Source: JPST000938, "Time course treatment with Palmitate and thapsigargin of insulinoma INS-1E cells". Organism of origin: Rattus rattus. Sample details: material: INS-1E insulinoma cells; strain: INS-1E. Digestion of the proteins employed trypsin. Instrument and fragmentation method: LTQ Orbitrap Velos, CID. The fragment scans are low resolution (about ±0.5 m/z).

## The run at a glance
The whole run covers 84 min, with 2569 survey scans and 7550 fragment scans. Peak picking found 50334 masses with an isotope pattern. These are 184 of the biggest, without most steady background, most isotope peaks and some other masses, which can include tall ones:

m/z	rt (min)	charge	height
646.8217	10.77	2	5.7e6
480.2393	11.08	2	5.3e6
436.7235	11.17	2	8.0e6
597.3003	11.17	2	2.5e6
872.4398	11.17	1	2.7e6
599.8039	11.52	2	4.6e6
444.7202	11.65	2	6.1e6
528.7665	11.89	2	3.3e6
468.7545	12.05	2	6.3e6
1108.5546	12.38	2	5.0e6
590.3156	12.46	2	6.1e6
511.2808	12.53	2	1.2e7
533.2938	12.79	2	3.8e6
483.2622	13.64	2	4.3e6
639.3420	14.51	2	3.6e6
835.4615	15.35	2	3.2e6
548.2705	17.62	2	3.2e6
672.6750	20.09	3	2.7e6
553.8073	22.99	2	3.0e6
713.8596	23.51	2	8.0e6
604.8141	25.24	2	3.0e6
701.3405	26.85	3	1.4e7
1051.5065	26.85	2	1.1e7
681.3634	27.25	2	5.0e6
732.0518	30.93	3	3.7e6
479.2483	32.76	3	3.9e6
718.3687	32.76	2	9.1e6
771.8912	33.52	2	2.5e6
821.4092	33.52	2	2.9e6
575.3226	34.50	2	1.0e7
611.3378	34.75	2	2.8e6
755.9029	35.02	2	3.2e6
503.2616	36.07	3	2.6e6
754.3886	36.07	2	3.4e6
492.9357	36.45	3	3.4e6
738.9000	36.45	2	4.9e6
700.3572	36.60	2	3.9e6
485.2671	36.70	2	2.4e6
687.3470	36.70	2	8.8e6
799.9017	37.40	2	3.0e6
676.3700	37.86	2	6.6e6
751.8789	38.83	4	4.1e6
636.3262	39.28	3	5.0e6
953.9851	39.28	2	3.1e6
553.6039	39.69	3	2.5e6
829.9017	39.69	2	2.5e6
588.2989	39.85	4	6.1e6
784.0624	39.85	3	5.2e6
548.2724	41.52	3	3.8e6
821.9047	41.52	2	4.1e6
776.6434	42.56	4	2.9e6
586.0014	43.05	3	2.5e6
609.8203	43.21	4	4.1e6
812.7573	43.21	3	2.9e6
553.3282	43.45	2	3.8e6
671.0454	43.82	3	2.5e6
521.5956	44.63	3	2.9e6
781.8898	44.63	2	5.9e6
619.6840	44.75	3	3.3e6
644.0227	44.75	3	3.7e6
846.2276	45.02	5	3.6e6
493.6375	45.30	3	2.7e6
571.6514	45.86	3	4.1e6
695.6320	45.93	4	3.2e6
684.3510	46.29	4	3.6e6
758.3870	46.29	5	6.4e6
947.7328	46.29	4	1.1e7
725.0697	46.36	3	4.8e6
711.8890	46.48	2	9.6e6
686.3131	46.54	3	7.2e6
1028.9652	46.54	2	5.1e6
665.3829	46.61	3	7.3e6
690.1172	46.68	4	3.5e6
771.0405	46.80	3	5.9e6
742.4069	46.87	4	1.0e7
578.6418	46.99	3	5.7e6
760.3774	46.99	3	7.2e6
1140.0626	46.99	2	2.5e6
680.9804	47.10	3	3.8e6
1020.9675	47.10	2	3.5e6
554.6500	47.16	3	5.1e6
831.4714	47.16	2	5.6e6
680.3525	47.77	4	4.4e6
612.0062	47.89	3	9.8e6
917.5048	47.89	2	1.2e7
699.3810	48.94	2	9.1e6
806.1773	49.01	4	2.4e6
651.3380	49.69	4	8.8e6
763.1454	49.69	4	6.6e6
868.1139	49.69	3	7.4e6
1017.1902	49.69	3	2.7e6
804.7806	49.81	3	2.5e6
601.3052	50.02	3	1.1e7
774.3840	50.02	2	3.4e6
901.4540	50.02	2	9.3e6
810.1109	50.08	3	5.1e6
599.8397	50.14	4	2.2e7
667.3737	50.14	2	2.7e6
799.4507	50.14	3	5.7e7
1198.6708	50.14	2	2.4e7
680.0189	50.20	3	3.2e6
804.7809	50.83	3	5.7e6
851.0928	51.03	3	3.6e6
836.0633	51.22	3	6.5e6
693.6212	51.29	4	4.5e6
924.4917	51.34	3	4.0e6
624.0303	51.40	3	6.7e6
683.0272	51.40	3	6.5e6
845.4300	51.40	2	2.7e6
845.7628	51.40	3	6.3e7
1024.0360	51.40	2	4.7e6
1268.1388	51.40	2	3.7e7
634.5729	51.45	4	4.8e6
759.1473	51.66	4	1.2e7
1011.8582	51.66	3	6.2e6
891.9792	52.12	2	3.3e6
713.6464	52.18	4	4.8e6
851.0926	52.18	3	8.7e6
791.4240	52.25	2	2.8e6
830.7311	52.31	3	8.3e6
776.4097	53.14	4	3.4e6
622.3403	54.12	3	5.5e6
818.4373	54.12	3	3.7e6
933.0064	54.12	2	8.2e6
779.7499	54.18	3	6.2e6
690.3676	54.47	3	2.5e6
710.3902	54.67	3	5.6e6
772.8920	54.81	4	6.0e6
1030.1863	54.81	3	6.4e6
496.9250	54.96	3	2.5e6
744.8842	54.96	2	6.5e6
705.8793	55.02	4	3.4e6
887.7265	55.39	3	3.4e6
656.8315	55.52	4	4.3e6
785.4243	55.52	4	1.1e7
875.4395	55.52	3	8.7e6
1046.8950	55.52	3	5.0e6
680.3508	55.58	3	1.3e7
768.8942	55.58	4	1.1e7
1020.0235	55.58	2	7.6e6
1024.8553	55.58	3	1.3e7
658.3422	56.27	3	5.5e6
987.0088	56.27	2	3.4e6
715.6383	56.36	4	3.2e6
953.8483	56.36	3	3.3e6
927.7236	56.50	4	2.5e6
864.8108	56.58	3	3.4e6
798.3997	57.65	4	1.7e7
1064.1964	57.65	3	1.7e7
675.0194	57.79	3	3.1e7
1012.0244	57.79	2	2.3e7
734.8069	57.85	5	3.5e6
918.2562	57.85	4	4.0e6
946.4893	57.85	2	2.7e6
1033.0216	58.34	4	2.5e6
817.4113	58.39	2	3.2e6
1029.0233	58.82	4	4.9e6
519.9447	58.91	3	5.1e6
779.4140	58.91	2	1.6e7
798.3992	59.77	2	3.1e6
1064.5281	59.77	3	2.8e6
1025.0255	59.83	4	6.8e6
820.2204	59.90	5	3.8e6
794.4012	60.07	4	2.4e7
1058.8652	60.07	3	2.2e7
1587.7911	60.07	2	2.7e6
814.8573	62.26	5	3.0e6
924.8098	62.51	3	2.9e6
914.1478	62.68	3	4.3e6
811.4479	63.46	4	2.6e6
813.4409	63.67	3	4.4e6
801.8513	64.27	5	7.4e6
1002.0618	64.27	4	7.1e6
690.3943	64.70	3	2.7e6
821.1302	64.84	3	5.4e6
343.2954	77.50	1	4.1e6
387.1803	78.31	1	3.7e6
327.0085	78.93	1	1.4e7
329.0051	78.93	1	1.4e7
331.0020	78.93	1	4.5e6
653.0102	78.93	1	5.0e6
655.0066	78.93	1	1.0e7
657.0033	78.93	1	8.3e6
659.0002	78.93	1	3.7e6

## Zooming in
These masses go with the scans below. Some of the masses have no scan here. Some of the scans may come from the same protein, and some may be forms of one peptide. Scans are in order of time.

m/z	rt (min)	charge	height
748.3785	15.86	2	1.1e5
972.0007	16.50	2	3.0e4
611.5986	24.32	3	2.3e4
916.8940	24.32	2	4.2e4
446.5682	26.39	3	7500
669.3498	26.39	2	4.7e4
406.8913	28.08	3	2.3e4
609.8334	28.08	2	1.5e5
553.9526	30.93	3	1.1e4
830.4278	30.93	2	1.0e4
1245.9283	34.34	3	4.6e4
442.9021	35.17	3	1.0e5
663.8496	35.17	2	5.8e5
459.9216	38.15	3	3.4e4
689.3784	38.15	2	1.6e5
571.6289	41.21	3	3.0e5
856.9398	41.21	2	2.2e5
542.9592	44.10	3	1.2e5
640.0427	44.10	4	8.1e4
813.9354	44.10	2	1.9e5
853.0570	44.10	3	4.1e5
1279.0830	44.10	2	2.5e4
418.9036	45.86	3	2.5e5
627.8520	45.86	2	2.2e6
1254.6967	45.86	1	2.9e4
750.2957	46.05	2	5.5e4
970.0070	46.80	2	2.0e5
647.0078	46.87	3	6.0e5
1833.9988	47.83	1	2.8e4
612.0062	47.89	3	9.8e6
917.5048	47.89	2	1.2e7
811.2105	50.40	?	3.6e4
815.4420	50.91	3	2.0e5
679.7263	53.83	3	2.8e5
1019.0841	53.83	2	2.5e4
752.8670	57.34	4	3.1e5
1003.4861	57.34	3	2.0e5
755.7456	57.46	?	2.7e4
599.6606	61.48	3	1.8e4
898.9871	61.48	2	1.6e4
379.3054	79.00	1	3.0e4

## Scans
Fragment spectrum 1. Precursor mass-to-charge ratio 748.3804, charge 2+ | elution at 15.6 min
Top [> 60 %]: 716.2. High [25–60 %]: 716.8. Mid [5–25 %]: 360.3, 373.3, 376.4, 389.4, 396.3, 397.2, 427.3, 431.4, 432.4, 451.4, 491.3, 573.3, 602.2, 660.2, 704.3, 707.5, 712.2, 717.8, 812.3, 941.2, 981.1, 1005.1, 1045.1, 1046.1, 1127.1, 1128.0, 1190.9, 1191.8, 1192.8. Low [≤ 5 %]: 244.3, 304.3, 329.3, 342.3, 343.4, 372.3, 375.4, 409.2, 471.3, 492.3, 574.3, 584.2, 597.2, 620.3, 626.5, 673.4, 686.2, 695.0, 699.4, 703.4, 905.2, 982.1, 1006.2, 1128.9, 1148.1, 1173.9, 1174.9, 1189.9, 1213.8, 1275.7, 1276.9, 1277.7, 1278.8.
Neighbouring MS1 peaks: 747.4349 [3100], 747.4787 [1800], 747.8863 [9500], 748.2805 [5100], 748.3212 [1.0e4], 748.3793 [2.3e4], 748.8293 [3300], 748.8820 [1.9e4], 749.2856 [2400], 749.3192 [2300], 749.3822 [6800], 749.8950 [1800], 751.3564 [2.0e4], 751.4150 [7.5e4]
Marked peaks: b1 (376.4), y1 (451.4), b2 (491.3), b2 iso1 (492.3), b3-18 (602.2), b3 (620.3)
What it could be:
1) [iTRAQ8plex]-ADEM[Oxidation]YDK[iTRAQ8plex], 90%
Protein: Mitochondrial import receptor subunit TOM70 (Tomm70, Q75Q39, Rattus norvegicus)

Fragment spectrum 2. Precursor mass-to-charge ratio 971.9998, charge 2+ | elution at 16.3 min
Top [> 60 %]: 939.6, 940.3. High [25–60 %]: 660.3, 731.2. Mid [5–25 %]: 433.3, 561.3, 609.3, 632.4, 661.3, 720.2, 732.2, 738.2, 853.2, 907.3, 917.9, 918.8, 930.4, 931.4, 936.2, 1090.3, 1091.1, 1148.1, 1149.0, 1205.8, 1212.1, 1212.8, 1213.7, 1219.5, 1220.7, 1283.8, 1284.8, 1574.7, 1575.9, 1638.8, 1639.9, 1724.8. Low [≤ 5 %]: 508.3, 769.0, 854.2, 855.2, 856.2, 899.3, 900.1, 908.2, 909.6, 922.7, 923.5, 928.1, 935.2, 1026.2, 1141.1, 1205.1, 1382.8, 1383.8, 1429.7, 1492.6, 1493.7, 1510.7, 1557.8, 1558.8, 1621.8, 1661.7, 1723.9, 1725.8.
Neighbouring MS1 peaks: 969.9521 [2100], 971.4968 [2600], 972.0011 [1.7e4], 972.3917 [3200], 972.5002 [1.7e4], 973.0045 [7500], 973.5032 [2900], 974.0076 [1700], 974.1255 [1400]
Marked peaks: b1 (433.3), y2 (508.3), b2 (561.3), y3 (609.3), a3 (632.4), b3 (660.3), b3 iso1 (661.3), b4 (731.2), b4 iso1 (732.2), y4 (738.2), y5 (853.2), y5 iso1 (854.2), b7 (1090.3), b7 iso1 (1091.1), y9 (1283.8), y9 iso1 (1284.8), y10 (1382.8), y10 iso1 (1383.8), y11-17 (1493.7), y11 (1510.7)
What it could be:
1) [iTRAQ8plex]-QQVAPM[Oxidation]DDETGK[iTRAQ8plex], 99%
Protein: Spectrin alpha chain, non-erythrocytic 1 (Sptan1, P16086, Rattus norvegicus)

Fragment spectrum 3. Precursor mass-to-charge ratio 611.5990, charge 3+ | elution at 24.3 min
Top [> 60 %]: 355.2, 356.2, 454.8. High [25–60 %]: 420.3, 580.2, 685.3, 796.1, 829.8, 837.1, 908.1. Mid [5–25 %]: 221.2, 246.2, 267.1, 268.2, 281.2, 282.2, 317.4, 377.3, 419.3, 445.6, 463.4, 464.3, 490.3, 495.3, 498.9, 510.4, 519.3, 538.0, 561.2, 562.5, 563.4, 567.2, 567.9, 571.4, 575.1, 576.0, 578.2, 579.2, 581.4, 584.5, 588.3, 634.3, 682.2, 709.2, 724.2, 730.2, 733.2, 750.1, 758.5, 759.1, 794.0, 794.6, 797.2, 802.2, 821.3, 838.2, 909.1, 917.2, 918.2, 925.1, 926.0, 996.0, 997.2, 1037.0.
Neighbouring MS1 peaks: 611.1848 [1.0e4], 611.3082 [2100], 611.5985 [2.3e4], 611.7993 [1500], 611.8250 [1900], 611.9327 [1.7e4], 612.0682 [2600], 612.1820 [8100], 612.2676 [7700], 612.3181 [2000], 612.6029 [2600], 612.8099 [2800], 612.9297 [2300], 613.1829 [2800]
Marked peaks: b3^2+ (355.2), b1 (420.3), y7^2+ (463.4), y8^2+ (498.9), b6^2+ (519.3), y9^2+ (562.5), b7-18^2+ (567.2), b7^2+ (576.0), b2 (580.2), b2 iso1 (581.4), y5 (682.2), b8^2+ (685.3), b3 (709.2), b9^2+ (758.5), b10^2+ (794.0), y6 (796.1), y6 iso1 (797.2), b11^2+ (829.8), b4 (837.1), b4 iso1 (838.2), y7 (925.1), y7 iso1 (926.0)
What it could be:
1) [iTRAQ8plex]-DC[Carbamidomethyl]EQAENW[Dioxidation]M[Oxidation]AAR, 90%
Protein: Spectrin alpha chain, non-erythrocytic 1 (Sptan1, P16086, Rattus norvegicus)

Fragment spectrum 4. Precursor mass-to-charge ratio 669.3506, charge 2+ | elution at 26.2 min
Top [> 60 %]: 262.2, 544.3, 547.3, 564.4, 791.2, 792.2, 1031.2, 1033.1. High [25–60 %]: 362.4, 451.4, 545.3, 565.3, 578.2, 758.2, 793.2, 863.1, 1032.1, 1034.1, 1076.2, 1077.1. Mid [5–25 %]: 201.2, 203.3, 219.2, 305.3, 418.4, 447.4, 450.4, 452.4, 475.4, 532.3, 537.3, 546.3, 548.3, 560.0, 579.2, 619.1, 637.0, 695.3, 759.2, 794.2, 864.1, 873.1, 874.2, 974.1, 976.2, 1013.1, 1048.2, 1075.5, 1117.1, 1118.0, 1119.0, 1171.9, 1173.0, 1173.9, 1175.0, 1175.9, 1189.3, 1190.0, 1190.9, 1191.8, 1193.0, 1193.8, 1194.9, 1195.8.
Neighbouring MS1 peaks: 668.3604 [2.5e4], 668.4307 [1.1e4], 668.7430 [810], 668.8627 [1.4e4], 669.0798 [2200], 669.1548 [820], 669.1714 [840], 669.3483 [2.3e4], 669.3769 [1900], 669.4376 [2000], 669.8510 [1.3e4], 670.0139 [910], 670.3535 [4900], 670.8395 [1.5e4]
Marked peaks: y2 (262.2), b1 (362.4), a2 (447.4), b2 (475.4), b3 (532.3), y5 (547.3), y5 iso1 (548.3), b4 (619.1), b6 (791.2), y9 (863.1), y9 iso1 (864.1), y10 (976.2), b9 (1076.2), b9 iso1 (1077.1)
What it could be:
1) [iTRAQ8plex]-GLGSGDGLDSR, 99%
Protein: E3 ubiquitin-protein ligase RNF34 (Rnf34, Q6AYH3, Rattus norvegicus)

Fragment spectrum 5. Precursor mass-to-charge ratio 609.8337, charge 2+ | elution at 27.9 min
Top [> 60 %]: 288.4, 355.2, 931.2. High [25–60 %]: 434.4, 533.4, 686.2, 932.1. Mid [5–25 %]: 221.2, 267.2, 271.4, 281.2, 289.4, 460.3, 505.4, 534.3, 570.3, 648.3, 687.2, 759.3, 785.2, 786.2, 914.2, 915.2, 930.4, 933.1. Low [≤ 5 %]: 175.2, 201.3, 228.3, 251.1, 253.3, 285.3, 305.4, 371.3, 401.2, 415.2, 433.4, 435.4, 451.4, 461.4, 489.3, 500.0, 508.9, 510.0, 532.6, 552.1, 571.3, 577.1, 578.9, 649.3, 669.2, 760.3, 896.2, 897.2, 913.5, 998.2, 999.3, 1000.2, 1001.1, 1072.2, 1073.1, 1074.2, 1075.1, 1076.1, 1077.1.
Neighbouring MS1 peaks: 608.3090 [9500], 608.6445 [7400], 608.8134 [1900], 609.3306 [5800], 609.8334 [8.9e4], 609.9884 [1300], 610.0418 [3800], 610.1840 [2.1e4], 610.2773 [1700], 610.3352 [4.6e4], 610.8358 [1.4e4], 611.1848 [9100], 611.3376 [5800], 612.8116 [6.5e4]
Marked peaks: y1 (175.2), y2 (288.4), b1 (434.4), b1 iso1 (435.4), y4 (460.3), y4 iso1 (461.4), a2 (505.4), b2 (533.4), b2 iso1 (534.3), y6 (686.2), y6 iso1 (687.2), b4 (759.3), b4 iso1 (760.3), y7 (785.2), y7 iso1 (786.2), b6-18 (913.5), b6 (931.2), b6 iso1 (932.1)
What it could be:
1) [iTRAQ8plex]-EVPEGDLR, 98%
Protein: RNA binding motif protein 12B (Rbm12b, D3ZM54, Rattus norvegicus)

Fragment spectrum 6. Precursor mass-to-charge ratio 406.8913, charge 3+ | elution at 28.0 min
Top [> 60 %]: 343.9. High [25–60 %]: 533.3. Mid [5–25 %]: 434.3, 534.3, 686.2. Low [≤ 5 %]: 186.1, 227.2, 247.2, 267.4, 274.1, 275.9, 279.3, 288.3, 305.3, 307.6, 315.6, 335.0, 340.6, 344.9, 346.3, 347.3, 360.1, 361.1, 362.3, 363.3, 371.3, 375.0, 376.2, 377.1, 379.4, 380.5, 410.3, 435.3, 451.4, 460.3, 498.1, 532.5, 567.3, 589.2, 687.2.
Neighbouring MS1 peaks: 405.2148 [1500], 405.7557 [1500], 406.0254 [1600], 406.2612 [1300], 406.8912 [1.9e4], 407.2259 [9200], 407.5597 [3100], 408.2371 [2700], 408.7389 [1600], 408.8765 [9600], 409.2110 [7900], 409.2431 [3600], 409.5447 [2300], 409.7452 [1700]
Same neutral mass as scan 5, at another charge and at about the same time. The peaks in common include that scan's b1, b2, y2, y4 and y6.
Marked peaks: y2 (288.3), y6^2+ (343.9), b1 (434.3), b1 iso1 (435.3), y4 (460.3), b2 (533.3), b2 iso1 (534.3), y5 (589.2), y6 (686.2), y6 iso1 (687.2)
What it could be:
1) [iTRAQ8plex]-EVPEGDLR, 95%
Protein: RNA binding motif protein 12B (Rbm12b, D3ZM54, Rattus norvegicus)

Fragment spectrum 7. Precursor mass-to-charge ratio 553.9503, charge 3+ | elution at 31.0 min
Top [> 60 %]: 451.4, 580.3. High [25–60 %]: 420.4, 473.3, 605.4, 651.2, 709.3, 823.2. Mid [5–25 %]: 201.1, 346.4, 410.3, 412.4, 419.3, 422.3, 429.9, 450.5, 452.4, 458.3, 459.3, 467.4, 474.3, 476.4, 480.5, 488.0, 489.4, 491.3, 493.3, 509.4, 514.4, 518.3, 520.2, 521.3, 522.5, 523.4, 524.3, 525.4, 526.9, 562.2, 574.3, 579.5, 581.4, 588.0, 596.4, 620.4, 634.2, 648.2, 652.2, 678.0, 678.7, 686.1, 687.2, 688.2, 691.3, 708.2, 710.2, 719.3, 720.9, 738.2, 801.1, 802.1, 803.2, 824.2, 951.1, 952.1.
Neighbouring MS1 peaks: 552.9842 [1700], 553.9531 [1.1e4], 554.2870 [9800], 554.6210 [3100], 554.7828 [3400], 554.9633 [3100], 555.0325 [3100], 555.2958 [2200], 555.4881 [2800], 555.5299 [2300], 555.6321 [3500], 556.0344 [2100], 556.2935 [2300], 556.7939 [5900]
Marked peaks: y4^2+ (412.4), b4^2+ (419.3), y1 (451.4), y1 iso1 (452.4), y2-17 or b2-18 (562.2), b2 (580.3), b2 iso1 (581.4), b7^2+ (605.4), y3-17 or b3-17 (691.3), y3 or b3 (708.2)
What it could be:
1) [iTRAQ8plex]-QM[Oxidation]QEDEQK[iTRAQ8plex], 98%
Protein: Paralemmin-1 (Palm, Q920Q0, Rattus norvegicus)

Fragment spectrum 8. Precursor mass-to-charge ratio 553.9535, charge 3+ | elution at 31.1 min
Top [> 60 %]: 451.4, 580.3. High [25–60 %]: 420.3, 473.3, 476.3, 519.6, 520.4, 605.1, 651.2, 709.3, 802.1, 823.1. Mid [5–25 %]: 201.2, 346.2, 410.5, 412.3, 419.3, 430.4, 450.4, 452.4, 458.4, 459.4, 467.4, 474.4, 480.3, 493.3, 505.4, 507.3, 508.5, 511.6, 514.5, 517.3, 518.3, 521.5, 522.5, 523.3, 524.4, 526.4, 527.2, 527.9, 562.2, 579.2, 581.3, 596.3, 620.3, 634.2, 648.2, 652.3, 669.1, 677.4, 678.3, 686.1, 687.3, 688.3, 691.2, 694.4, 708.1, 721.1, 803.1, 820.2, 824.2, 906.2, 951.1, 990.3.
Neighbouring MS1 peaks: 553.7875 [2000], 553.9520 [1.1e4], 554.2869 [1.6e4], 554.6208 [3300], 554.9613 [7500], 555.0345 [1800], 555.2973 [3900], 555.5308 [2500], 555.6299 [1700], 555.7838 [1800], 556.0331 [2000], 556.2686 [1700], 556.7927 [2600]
Same precursor as scan 7 and at about the same time. Shared peaks include scan 7's b2, b4^2+, b7^2+, y1 and y4^2+.
Marked peaks: y4^2+ (412.3), b4^2+ (419.3), y1 (451.4), y1 iso1 (452.4), y5^2+ or b5^2+ (476.3), y2 (579.2), b2 (580.3), b2 iso1 (581.3), b7^2+ (605.1), y3-17 or b3-17 (691.2), y3 or b3 (708.1), y4 (823.1), y4 iso1 (824.2)
What it could be:
1) [iTRAQ8plex]-QM[Oxidation]QEDEQK[iTRAQ8plex], 95%
Protein: Paralemmin-1 (Palm, Q920Q0, Rattus norvegicus)

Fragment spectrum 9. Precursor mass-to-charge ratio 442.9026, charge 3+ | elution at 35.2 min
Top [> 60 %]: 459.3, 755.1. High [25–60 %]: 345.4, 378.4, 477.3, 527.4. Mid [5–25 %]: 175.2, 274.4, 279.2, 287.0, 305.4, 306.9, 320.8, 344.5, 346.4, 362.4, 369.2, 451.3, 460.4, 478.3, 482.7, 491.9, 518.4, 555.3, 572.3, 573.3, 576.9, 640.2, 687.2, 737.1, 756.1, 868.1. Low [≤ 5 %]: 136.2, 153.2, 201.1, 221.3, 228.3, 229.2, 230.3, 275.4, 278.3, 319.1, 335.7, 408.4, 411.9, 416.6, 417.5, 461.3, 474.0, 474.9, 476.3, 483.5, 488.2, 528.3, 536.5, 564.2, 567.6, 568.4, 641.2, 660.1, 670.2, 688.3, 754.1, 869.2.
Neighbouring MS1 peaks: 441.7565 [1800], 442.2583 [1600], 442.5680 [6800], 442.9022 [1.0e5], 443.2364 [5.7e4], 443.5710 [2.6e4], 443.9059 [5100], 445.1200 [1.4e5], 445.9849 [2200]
Marked peaks: imm Y (136.2), y1 (175.2), y4^2+ (230.3), y2 (274.4), y5^2+ (287.0), y6^2+ (344.5), y3 (345.4), b1 (362.4), b4^2+ (378.4), y4 (459.3), y4 iso1 (460.4), b2 (477.3), b2 iso1 (478.3), b6^2+ (491.9), b7^2+ (527.4), y5 (572.3), y5 iso1 (573.3), b8^2+ (576.9), b3 (640.2), b3 iso1 (641.2), y6 (687.2), y6 iso1 (688.3)
What it could be:
1) [iTRAQ8plex]-GDYDLNAVR, 99%
Protein: Transcription factor p65 (Rela, Q7TQN4, Rattus norvegicus)

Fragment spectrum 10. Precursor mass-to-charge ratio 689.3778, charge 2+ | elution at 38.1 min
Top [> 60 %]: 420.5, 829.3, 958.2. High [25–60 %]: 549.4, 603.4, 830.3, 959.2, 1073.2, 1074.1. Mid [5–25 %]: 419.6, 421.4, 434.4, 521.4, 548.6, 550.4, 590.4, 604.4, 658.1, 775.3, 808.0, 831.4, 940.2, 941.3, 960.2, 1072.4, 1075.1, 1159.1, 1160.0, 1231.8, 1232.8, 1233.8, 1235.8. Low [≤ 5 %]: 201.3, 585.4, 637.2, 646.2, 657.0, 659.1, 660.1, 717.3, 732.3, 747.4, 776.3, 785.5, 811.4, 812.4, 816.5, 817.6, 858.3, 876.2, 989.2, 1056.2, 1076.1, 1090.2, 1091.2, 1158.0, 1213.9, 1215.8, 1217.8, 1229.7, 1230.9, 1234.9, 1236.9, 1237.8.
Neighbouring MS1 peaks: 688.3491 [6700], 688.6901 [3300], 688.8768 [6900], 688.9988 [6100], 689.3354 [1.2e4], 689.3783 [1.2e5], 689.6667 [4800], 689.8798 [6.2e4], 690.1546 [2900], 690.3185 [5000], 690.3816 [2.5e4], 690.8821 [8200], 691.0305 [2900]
Marked peaks: b1 (420.5), b1 iso1 (421.4), a2 (521.4), b2 (549.4), b2 iso1 (550.4), y5-18 (585.4), y5 (603.4), y5 iso1 (604.4), b3 (646.2), y6 (732.3), a4 (747.4), b4 (775.3), b4 iso1 (776.3), y7-18 (811.4), y7 (829.3), y7 iso1 (830.3), b5-18 (858.3), y8 (958.2), y8 iso1 (959.2), b7-18 (1072.4)
What it could be:
1) [iTRAQ8plex]-DEPETLTLR, 99%
Protein: Snf2-related CREBBP activator protein (Srcap, A0A8I5ZYJ1, Rattus norvegicus)

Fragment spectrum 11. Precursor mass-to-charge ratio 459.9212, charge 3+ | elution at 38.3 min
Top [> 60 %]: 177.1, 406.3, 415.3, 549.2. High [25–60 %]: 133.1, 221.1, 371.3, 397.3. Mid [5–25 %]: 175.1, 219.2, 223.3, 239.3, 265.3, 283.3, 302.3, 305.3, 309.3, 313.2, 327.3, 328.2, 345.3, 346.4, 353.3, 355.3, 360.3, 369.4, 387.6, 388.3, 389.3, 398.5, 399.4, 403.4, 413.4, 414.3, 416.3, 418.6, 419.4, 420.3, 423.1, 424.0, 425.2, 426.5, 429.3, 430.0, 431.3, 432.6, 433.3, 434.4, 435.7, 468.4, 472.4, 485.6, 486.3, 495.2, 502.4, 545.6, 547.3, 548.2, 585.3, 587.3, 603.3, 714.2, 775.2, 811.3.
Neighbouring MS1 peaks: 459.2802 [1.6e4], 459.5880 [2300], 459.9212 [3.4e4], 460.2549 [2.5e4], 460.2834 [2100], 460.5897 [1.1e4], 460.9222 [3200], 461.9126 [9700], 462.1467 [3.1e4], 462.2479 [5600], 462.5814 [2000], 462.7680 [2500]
The same neutral mass as scan 10, at another charge and at about the same time. Recurring here: that scan's b1, b2, b4 and y5.
Marked peaks: y1 (175.1), y5^2+ (302.3), b4^2+ (388.3), y3 (389.3), y7-18^2+ (406.3), y7^2+ (415.3), b1 (420.3), b6^2+ (495.2), y4 (502.4), b2 (549.2), y5 (603.3), b4 (775.2)
What it could be:
1) [iTRAQ8plex]-DEPETLTLR, 99%
Protein: Snf2-related CREBBP activator protein (Srcap, A0A8I5ZYJ1, Rattus norvegicus)

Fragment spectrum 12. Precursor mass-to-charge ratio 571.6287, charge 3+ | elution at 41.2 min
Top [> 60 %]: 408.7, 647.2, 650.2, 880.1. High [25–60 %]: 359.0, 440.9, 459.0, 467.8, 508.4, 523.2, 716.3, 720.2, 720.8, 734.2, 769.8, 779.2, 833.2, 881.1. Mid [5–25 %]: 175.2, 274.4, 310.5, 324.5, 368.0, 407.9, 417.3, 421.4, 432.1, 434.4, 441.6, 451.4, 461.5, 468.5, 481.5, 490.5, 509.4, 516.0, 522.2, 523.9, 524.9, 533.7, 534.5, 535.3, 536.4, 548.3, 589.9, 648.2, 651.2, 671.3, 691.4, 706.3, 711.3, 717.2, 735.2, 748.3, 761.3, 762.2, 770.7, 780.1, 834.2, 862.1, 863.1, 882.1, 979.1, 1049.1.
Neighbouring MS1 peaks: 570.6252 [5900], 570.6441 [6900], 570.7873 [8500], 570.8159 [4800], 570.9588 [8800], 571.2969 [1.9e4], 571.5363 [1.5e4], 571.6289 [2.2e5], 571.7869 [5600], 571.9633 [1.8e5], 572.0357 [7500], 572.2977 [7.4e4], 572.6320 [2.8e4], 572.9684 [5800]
Marked peaks: y1 (175.2), y7^2+ (440.9), b6^2+ (467.8), y8^2+ (490.5), b7-18^2+ (523.2), y9^2+ (533.7), y4 (535.3), y4 iso1 (536.4), b2 (548.3), b8^2+ (589.9), b3 (647.2), b3 iso1 (648.2), y5 (650.2), y5 iso1 (651.2), a4 (706.3), b10-18^2+ (711.3), b4-18 (716.3), b10^2+ (720.2), b4 (734.2), b4 iso1 (735.2), y6-17 (762.2), b11^2+ (769.8), y6 (779.2), y6 iso1 (780.1), b5 (833.2), b5 iso1 (834.2), y7 (880.1), y7 iso1 (881.1), y8 (979.1)
What it could be:
1) [iTRAQ8plex]-ENVSVTEDNFVR, 99%
Protein: Crystallin zeta like 1 (Cryzl1, Q5XI39, Rattus norvegicus)

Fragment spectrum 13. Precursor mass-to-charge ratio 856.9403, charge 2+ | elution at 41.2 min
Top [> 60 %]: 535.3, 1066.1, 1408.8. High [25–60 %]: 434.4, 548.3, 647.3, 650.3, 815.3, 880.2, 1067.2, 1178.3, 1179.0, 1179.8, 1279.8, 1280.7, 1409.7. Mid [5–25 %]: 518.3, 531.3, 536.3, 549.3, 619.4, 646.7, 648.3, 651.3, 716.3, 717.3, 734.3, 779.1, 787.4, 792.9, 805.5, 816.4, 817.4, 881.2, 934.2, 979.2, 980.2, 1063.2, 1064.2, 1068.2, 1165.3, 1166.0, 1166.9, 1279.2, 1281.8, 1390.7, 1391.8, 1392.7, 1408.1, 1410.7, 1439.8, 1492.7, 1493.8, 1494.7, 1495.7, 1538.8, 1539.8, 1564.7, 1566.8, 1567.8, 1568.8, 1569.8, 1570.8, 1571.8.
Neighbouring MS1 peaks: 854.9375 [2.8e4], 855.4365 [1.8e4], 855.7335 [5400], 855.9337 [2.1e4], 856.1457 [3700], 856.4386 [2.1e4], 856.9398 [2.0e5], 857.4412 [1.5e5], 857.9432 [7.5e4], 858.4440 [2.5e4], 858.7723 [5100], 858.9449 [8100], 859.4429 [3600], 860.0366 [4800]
Same neutral mass as scan 12, in a different charge state and at about the same time. Recurring here: that scan's b2, b3, b4, y4, y5, y6 and y7.
Marked peaks: b1 (434.4), y4-17 (518.3), b2-17 (531.3), y4 (535.3), y4 iso1 (536.3), b2 (548.3), b2 iso1 (549.3), a3 (619.4), b3 (647.3), b3 iso1 (648.3), y5 (650.3), y5 iso1 (651.3), b4-18 (716.3), b4 (734.3), y6 (779.1), a5 (805.5), b5-18 (815.3), y7 (880.2), y7 iso1 (881.2), y11 (1279.8), y11 iso1 (1280.7), b10 (1439.8), b11 (1538.8), b11 iso1 (1539.8)
What it could be:
1) [iTRAQ8plex]-ENVSVTEDNFVR, 99%
Protein: Crystallin zeta like 1 (Cryzl1, Q5XI39, Rattus norvegicus)

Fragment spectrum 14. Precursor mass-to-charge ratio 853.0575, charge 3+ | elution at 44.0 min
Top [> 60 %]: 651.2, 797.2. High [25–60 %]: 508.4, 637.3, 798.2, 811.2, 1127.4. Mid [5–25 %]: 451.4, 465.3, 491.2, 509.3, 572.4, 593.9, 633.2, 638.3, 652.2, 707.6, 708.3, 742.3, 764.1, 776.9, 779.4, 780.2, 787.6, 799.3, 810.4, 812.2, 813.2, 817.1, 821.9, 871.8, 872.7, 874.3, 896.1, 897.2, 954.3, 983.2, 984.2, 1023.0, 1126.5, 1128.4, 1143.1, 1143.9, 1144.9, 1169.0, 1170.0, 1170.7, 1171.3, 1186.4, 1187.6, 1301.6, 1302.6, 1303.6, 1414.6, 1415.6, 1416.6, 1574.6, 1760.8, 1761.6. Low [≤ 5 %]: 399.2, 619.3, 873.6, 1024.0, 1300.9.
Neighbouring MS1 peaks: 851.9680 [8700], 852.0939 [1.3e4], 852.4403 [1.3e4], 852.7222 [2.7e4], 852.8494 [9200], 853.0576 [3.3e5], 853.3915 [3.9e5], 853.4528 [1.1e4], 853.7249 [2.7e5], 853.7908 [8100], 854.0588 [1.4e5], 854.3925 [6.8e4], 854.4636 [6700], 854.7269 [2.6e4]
Marked peaks: y4^2+ (399.2), y1 (451.4), b1 (465.3), y2-17 (491.2), y2 (508.4), y2 iso1 (509.3), y7^2+ (572.4), y3-18 (619.3), b3-18 (633.2), y3 (637.3), y3 iso1 (638.3), b3 or b8^2+ (651.2), b9^2+ (707.6), b10^2+ (787.6), y4 (797.2), y4 iso1 (798.2), b4 (811.2), b4 iso1 (812.2), b12-18^2+ (871.8), y12^2+ (874.3), y13^2+ (954.3), y7-17 (1126.5), b7 (1186.4), b7 iso1 (1187.6), b8 (1301.6), b8 iso1 (1302.6), b9 (1414.6), b9 iso1 (1415.6), b10 (1574.6), b12 (1760.8), b12 iso1 (1761.6)
What it could be:
1) [iTRAQ8plex]-C[Carbamidomethyl]SVC[Carbamidomethyl]PDYDLC[Carbamidomethyl]SVC[Carbamidomethyl]EGK[iTRAQ8plex], 99%
Protein: Sequestosome-1 (Sqstm1, O08623, Rattus norvegicus)

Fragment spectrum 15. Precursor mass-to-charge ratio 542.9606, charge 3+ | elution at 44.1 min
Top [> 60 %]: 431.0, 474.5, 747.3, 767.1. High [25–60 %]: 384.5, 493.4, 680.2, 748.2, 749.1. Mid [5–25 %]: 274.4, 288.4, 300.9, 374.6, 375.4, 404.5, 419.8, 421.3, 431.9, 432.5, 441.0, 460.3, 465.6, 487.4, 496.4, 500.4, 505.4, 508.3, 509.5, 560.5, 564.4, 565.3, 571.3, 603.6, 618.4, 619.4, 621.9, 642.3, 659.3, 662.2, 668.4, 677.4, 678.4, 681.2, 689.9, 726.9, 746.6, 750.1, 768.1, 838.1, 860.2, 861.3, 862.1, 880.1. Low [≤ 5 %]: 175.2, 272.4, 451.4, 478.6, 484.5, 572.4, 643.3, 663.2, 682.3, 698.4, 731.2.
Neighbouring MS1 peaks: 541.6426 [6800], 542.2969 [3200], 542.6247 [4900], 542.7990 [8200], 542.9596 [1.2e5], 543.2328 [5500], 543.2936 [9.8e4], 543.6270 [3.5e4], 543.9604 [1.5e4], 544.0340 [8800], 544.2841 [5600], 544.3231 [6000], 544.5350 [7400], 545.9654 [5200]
Marked peaks: y1 (175.2), y7^2+ (384.5), y3 (421.3), b5^2+ (431.0), y8^2+ (441.0), b6^2+ (474.5), y9^2+ or b2 (505.4), y4 (508.3), y4 iso1 (509.5), b8^2+ (560.5), b3 (618.4), b3 iso1 (619.4), b10-18^2+ (668.4), b10^2+ (677.4), y6 (680.2), y6 iso1 (681.2), b11^2+ (726.9), b4 (747.3), b4 iso1 (748.2), y7 (767.1), y7 iso1 (768.1)
What it could be:
1) [iTRAQ8plex]-VTLELSN[Deamidated]GSM[Oxidation]VR, 98%
Protein: Anaphase-promoting complex subunit 1 (Anapc1, A6HQ36, Rattus norvegicus)

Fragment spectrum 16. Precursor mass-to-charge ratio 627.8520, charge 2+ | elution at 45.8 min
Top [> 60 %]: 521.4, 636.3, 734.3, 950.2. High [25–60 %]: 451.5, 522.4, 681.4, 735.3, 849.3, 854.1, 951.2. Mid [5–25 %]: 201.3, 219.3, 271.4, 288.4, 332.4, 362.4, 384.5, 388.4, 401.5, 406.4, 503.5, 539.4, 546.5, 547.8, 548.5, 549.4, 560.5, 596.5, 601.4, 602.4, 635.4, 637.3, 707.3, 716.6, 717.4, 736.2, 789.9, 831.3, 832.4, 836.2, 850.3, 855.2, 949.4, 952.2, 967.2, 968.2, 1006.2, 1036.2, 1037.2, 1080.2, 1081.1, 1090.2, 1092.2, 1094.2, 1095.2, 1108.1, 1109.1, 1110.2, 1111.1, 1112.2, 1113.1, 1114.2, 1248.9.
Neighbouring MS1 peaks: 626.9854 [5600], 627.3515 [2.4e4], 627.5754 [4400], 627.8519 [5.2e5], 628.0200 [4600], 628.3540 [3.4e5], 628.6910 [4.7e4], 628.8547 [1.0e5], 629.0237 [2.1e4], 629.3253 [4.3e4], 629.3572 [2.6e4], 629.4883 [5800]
Marked peaks: b2 (521.4), y4 (548.5), y4 iso1 (549.4), y5-18 (601.4), b3 (636.3), b3 iso1 (637.3), b4 (707.3), y6-17 (717.4), y6 (734.3), y6 iso1 (735.3), y7-18 (831.3), b5-18 (836.2), y7 (849.3), y7 iso1 (850.3), b5 (854.1), b5 iso1 (855.2), b6-18 (949.4), b6 (967.2), b6 iso1 (968.2)
What it could be:
1) [iTRAQ8plex]-TDDAFILR, 99%
Protein: Clavesin-1 (Clvs1, A6JFQ6, Rattus norvegicus) (or a close relative)

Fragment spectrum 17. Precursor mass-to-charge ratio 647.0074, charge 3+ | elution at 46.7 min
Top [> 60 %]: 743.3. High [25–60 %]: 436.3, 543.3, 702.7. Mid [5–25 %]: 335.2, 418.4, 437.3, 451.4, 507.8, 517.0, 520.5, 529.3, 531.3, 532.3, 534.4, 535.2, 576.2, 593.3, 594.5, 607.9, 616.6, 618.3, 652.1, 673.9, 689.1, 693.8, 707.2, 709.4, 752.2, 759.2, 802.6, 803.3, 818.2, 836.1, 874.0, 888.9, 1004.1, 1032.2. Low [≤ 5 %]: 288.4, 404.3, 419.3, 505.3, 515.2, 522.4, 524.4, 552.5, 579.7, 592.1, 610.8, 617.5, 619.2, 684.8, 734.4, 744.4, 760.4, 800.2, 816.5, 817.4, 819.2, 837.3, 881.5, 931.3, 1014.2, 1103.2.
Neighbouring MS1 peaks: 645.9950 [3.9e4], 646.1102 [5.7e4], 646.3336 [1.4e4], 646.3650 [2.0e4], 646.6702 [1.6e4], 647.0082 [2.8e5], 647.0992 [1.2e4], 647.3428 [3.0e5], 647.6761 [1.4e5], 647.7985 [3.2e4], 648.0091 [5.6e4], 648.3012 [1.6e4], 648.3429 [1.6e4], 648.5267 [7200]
Marked peaks: y2 (335.2), b1 (418.4), b1 iso1 (419.3), y3 (436.3), y3 iso1 (437.3), b7-18^2+ (507.8), b7^2+ (517.0), b2 (531.3), b2 iso1 (532.3), y4 (535.2), b8-18^2+ (543.3), b8^2+ (552.5), b9-18^2+ (607.9), b9^2+ (616.6), y5-18 (618.3), b10^2+ (652.1), b11-18^2+ (693.8), b11^2+ (702.7), y6 (707.2), b12-18^2+ (743.3), b12^2+ or y14-18^2+ (752.2), b4 (759.2), b4 iso1 (760.4), y7 (836.1), y7 iso1 (837.3), b14-18^2+ (874.0)
What it could be:
1) [iTRAQ8plex]-LLVEDGTAEATVTC[Carbamidomethyl]R, 99%
Protein: CST complex subunit CTC1 (Ctc1, A0A8I6AE77, Rattus norvegicus)

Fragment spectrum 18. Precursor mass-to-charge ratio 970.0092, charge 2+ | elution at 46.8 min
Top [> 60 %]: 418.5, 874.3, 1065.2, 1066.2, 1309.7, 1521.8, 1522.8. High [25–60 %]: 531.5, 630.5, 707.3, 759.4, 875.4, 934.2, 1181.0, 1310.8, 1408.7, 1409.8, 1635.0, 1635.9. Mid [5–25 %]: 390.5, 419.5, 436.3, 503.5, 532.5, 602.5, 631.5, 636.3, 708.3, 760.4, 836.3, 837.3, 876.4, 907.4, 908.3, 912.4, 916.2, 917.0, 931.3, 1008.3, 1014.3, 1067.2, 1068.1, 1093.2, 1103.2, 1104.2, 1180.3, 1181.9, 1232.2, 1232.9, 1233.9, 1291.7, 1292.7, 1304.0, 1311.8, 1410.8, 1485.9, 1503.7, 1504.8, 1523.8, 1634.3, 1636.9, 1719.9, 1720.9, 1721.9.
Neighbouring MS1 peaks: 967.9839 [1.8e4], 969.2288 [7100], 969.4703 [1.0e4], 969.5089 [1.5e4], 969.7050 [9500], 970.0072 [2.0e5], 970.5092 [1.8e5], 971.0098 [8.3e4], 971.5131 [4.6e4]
The same neutral mass as scan 17, in a different charge state and at about the same time. Shared peaks include that scan's b1, b2, b4, y3, y6 and y7.
Marked peaks: a1 (390.5), b1 (418.5), b1 iso1 (419.5), y3 (436.3), a2 (503.5), b2 (531.5), b2 iso1 (532.5), a3 (602.5), b3 (630.5), b3 iso1 (631.5), y5 (636.3), y6 (707.3), y6 iso1 (708.3), b4 (759.4), b4 iso1 (760.4), y7 (836.3), y7 iso1 (837.3), b5 (874.3), b5 iso1 (875.4), y8 (907.4), y8 iso1 (908.3), b6 (931.3), y9 (1008.3), y10 (1065.2), y10 iso1 (1066.2), b9 (1232.9), b9 iso1 (1233.9), y12-18 (1291.7), y12-18 iso1 (1292.7), b10 (1304.0), y12 (1309.7), y12 iso1 (1310.8), y13 (1408.7), y13 iso1 (1409.8), b12-18 (1485.9), b12 or y14-18 (1503.7), y14 (1521.8), y14 iso1 (1522.8)
What it could be:
1) [iTRAQ8plex]-LLVEDGTAEATVTC[Carbamidomethyl]R, 99%
Protein: CST complex subunit CTC1 (Ctc1, A0A8I6AE77, Rattus norvegicus)

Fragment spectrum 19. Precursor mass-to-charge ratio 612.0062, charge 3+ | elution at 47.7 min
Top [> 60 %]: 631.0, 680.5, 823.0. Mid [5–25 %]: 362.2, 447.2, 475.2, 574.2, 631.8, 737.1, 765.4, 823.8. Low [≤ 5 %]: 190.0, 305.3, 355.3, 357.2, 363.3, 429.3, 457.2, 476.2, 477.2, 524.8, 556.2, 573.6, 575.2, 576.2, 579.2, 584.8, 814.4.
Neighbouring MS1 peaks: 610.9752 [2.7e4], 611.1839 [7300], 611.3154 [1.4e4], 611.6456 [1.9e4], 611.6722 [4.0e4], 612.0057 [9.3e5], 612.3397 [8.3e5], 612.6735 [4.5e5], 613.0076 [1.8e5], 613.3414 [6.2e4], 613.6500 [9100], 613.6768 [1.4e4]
Marked peaks: b1 (190.0), b3 (362.2), b3 iso1 (363.3), a4 (447.2), b4 (475.2), b4 iso1 (476.2), b5-18 (556.2), y8-18^2+ (573.6), b5 (574.2), b5 iso1 (575.2), y9^2+ (631.0), y10^2+ (680.5), y11^2+ (737.1), y13^2+ (823.0)
What it could be:
1) [Acetyl]-M[Oxidation]DGIVPDIAVGTK[iTRAQ8plex]R, 99%
Protein: Polypyrimidine tract-binding protein 1 (Ptbp1, Q00438, Rattus norvegicus)

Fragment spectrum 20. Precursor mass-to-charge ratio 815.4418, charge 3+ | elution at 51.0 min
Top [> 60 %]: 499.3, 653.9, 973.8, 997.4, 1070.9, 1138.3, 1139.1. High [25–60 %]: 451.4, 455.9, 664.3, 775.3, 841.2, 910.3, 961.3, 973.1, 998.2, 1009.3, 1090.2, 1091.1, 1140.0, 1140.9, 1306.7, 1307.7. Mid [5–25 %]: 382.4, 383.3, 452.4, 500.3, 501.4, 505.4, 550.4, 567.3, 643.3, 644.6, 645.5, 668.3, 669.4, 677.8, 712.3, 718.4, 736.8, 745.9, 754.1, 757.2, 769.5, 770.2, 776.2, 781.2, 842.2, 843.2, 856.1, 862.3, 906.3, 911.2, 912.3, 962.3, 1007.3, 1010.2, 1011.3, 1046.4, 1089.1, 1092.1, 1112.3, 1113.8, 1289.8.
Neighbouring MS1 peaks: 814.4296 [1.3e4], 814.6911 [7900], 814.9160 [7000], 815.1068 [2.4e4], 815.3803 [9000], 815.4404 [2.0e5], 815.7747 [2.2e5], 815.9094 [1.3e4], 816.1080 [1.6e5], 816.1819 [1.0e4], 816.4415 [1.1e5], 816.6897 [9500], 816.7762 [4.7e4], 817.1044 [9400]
Marked peaks: y1 (451.4), b9^2+ (653.9), b10^2+ (718.4), b11^2+ (754.1), y16^2+ or b16^2+ (997.4), b9 (1306.7), b9 iso1 (1307.7)
What it could be:
1) [iTRAQ8plex]-M[Oxidation]GC[Carbamidomethyl]PELQIGEASVTSLK[iTRAQ8plex], 40%
2) another sequence or form, 60%
Protein: Transmembrane protein 209 (Tmem209, Q68FR5, Rattus norvegicus), if the peptide is right

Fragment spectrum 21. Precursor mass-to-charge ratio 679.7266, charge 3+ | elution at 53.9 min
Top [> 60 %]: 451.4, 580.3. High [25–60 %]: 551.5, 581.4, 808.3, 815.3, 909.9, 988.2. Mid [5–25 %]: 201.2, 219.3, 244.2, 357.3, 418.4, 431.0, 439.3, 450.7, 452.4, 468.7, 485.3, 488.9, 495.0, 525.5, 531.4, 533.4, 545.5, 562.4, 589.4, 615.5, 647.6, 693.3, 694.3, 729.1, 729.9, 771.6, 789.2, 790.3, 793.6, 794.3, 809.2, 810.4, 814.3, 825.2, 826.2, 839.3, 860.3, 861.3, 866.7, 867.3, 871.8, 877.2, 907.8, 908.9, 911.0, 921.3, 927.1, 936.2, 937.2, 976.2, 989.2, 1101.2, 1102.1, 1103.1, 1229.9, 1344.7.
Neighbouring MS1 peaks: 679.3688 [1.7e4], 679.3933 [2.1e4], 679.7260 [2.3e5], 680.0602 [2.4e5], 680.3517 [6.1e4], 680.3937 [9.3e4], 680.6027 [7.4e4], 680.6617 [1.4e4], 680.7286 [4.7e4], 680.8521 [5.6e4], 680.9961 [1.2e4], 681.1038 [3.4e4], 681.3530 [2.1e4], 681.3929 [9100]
Marked peaks: b1 (418.4), y1 (451.4), y1 iso1 (452.4), y5^2+ (468.7), b6^2+ (495.0), y6^2+ (525.5), b2 (531.4), b7^2+ (551.5), y2 (580.3), y2 iso1 (581.4), y7^2+ (589.4), b8^2+ (615.5), y3 (693.3), y3 iso1 (694.3), b10^2+ (729.1), b4 (789.2), b4 iso1 (790.3), y4 (808.3), y4 iso1 (809.2), b5 (860.3), b5 iso1 (861.3), y5 (936.2), y5 iso1 (937.2), b6 (988.2), b6 iso1 (989.2), b9 (1344.7)
What it could be:
1) [iTRAQ8plex]-LLEEAQLQDLEK[iTRAQ8plex], 99%
Protein: Midasin (Mdn1, A0A0G2K9L9, Rattus norvegicus)

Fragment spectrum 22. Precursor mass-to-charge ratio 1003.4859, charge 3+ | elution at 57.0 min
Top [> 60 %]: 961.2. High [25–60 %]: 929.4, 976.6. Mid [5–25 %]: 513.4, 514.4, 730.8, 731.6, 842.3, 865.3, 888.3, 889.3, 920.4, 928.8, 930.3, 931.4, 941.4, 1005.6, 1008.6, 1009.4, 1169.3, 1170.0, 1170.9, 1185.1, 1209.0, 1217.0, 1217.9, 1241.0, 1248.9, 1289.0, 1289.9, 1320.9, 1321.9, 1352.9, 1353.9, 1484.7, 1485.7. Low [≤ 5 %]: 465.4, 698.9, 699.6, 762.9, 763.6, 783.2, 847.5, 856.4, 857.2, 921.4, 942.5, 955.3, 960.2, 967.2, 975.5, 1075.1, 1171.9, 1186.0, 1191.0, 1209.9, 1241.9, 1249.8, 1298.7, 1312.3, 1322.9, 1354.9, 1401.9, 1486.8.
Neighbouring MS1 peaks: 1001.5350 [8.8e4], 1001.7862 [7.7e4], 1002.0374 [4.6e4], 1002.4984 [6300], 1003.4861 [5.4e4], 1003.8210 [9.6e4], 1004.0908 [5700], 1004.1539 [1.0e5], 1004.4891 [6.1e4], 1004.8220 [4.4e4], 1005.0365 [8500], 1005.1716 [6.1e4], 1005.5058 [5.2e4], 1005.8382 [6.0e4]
Marked peaks: b1 (465.4), y4 (513.4), y4 iso1 (514.4), y12^2+ (762.9), y15^2+ (920.4), y8-18 (975.5), y8-17 (976.6), b14^2+ (1008.6), b7 (1170.0), b7 iso1 (1170.9), b19-17^2+ (1289.0), b8 (1298.7), b10 (1484.7), b10 iso1 (1485.7)
What it could be:
1) [iTRAQ8plex]-C[Carbamidomethyl]TYLVLDEADRM[Oxidation]LDM[Oxidation]GFEPQIR, 90%
Protein: RNA helicase (Ddx17, A6HSS3, Rattus norvegicus)

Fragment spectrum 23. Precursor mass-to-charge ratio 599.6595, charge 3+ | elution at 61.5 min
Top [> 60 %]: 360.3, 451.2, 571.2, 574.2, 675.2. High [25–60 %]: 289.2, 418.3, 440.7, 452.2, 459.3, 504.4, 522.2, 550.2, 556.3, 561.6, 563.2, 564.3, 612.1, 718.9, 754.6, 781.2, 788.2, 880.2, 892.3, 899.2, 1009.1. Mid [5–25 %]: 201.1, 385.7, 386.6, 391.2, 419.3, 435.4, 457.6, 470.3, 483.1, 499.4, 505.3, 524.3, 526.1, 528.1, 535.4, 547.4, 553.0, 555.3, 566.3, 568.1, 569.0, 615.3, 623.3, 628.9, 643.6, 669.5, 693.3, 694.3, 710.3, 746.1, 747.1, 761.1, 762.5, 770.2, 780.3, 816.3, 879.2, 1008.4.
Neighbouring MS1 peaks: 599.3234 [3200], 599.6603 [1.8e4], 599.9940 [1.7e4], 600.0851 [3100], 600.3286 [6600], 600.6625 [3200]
Marked peaks: y2 (289.2), y3 (360.3), b1 (418.3), y8^2+ or y4 (459.3), b2 (547.4), y5-18 (556.3), b7^2+ (561.6), y5 (574.2), b8^2+ (612.1), y6 (675.2), b10-18^2+ (710.3), b11^2+ (754.6), b4 (781.2), y7 (788.2), b5 (880.2)
What it could be:
1) [iTRAQ8plex]-LESFVELTDVANR, 99%
Protein: DNA 3'-5' helicase (Wrn, A0ABK0KWG5, Rattus norvegicus)

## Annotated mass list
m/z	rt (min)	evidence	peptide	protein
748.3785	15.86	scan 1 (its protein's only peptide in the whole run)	[iTRAQ8plex]-ADEM[Oxidation]YDK[iTRAQ8plex]	Tomm70 (rests on one peptide)
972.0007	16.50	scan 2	[iTRAQ8plex]-QQVAPM[Oxidation]DDETGK[iTRAQ8plex]	Sptan1
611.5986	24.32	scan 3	[iTRAQ8plex]-DC[Carbamidomethyl]EQAENW[Dioxidation]M[Oxidation]AAR	Sptan1
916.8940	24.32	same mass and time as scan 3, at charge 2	[iTRAQ8plex]-DC[Carbamidomethyl]EQAENW[Dioxidation]M[Oxidation]AAR	Sptan1
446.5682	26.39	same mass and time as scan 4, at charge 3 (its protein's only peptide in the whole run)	[iTRAQ8plex]-GLGSGDGLDSR	Rnf34 (rests on one peptide)
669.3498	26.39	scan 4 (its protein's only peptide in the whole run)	[iTRAQ8plex]-GLGSGDGLDSR	Rnf34 (rests on one peptide)
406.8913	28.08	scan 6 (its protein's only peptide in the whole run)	[iTRAQ8plex]-EVPEGDLR	Rbm12b (rests on one peptide)
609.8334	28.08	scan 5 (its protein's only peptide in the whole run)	[iTRAQ8plex]-EVPEGDLR	Rbm12b (rests on one peptide)
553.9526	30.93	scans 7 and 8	[iTRAQ8plex]-QM[Oxidation]QEDEQK[iTRAQ8plex]	Palm
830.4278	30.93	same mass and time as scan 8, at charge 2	[iTRAQ8plex]-QM[Oxidation]QEDEQK[iTRAQ8plex]	Palm
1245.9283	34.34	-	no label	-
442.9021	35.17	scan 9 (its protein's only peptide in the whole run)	[iTRAQ8plex]-GDYDLNAVR	Rela (rests on one peptide)
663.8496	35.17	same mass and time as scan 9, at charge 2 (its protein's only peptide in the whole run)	[iTRAQ8plex]-GDYDLNAVR	Rela (rests on one peptide)
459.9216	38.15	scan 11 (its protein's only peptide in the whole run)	[iTRAQ8plex]-DEPETLTLR	Srcap (rests on one peptide)
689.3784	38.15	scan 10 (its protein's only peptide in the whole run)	[iTRAQ8plex]-DEPETLTLR	Srcap (rests on one peptide)
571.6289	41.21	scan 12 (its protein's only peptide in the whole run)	[iTRAQ8plex]-ENVSVTEDNFVR	Cryzl1 (rests on one peptide)
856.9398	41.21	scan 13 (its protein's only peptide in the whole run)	[iTRAQ8plex]-ENVSVTEDNFVR	Cryzl1 (rests on one peptide)
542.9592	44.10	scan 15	[iTRAQ8plex]-VTLELSN[Deamidated]GSM[Oxidation]VR	Anapc1
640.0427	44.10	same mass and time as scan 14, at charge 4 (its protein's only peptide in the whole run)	[iTRAQ8plex]-C[Carbamidomethyl]SVC[Carbamidomethyl]PDYDLC[Carbamidomethyl]SVC[Carbamidomethyl]EGK[iTRAQ8plex]	Sqstm1 (rests on one peptide)
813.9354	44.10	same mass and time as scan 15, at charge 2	[iTRAQ8plex]-VTLELSN[Deamidated]GSM[Oxidation]VR	Anapc1
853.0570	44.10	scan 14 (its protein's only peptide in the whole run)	[iTRAQ8plex]-C[Carbamidomethyl]SVC[Carbamidomethyl]PDYDLC[Carbamidomethyl]SVC[Carbamidomethyl]EGK[iTRAQ8plex]	Sqstm1 (rests on one peptide)
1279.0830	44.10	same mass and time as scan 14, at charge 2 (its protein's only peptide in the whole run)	[iTRAQ8plex]-C[Carbamidomethyl]SVC[Carbamidomethyl]PDYDLC[Carbamidomethyl]SVC[Carbamidomethyl]EGK[iTRAQ8plex]	Sqstm1 (rests on one peptide)
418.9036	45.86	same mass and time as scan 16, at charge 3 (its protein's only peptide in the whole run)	[iTRAQ8plex]-TDDAFILR	Clvs1 (or a close relative) (rests on one peptide)
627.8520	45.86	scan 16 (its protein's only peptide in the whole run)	[iTRAQ8plex]-TDDAFILR	Clvs1 (or a close relative) (rests on one peptide)
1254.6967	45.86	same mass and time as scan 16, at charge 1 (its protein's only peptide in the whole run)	[iTRAQ8plex]-TDDAFILR	Clvs1 (or a close relative) (rests on one peptide)
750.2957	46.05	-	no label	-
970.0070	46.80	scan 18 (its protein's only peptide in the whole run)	[iTRAQ8plex]-LLVEDGTAEATVTC[Carbamidomethyl]R	Ctc1 (rests on one peptide)
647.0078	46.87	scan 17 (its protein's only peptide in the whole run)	[iTRAQ8plex]-LLVEDGTAEATVTC[Carbamidomethyl]R	Ctc1 (rests on one peptide)
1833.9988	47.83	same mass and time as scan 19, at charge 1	[Acetyl]-M[Oxidation]DGIVPDIAVGTK[iTRAQ8plex]R	Ptbp1
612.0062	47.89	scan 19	[Acetyl]-M[Oxidation]DGIVPDIAVGTK[iTRAQ8plex]R	Ptbp1
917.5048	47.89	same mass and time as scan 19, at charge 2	[Acetyl]-M[Oxidation]DGIVPDIAVGTK[iTRAQ8plex]R	Ptbp1
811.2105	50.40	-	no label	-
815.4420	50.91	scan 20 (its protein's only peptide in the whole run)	[iTRAQ8plex]-M[Oxidation]GC[Carbamidomethyl]PELQIGEASVTSLK[iTRAQ8plex] (only a guess)	Tmem209, if the peptide is right (rests on one peptide)
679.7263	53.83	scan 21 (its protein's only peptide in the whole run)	[iTRAQ8plex]-LLEEAQLQDLEK[iTRAQ8plex]	Mdn1 (rests on one peptide)
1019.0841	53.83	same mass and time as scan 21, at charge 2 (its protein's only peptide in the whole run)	[iTRAQ8plex]-LLEEAQLQDLEK[iTRAQ8plex]	Mdn1 (rests on one peptide)
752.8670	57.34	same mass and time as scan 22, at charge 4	[iTRAQ8plex]-C[Carbamidomethyl]TYLVLDEADRM[Oxidation]LDM[Oxidation]GFEPQIR	Ddx17
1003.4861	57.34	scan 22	[iTRAQ8plex]-C[Carbamidomethyl]TYLVLDEADRM[Oxidation]LDM[Oxidation]GFEPQIR	Ddx17
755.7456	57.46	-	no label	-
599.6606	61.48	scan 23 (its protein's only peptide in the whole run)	[iTRAQ8plex]-LESFVELTDVANR	Wrn (rests on one peptide)
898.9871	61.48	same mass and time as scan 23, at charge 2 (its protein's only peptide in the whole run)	[iTRAQ8plex]-LESFVELTDVANR	Wrn (rests on one peptide)
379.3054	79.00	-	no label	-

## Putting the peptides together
- Scans 2 and 3: 2 peptides of Spectrin alpha chain, non-erythrocytic 1 (Sptan1, P16086, Rattus norvegicus). These scans cover residues 958-969 and 1453-1464 of its 2472 residues.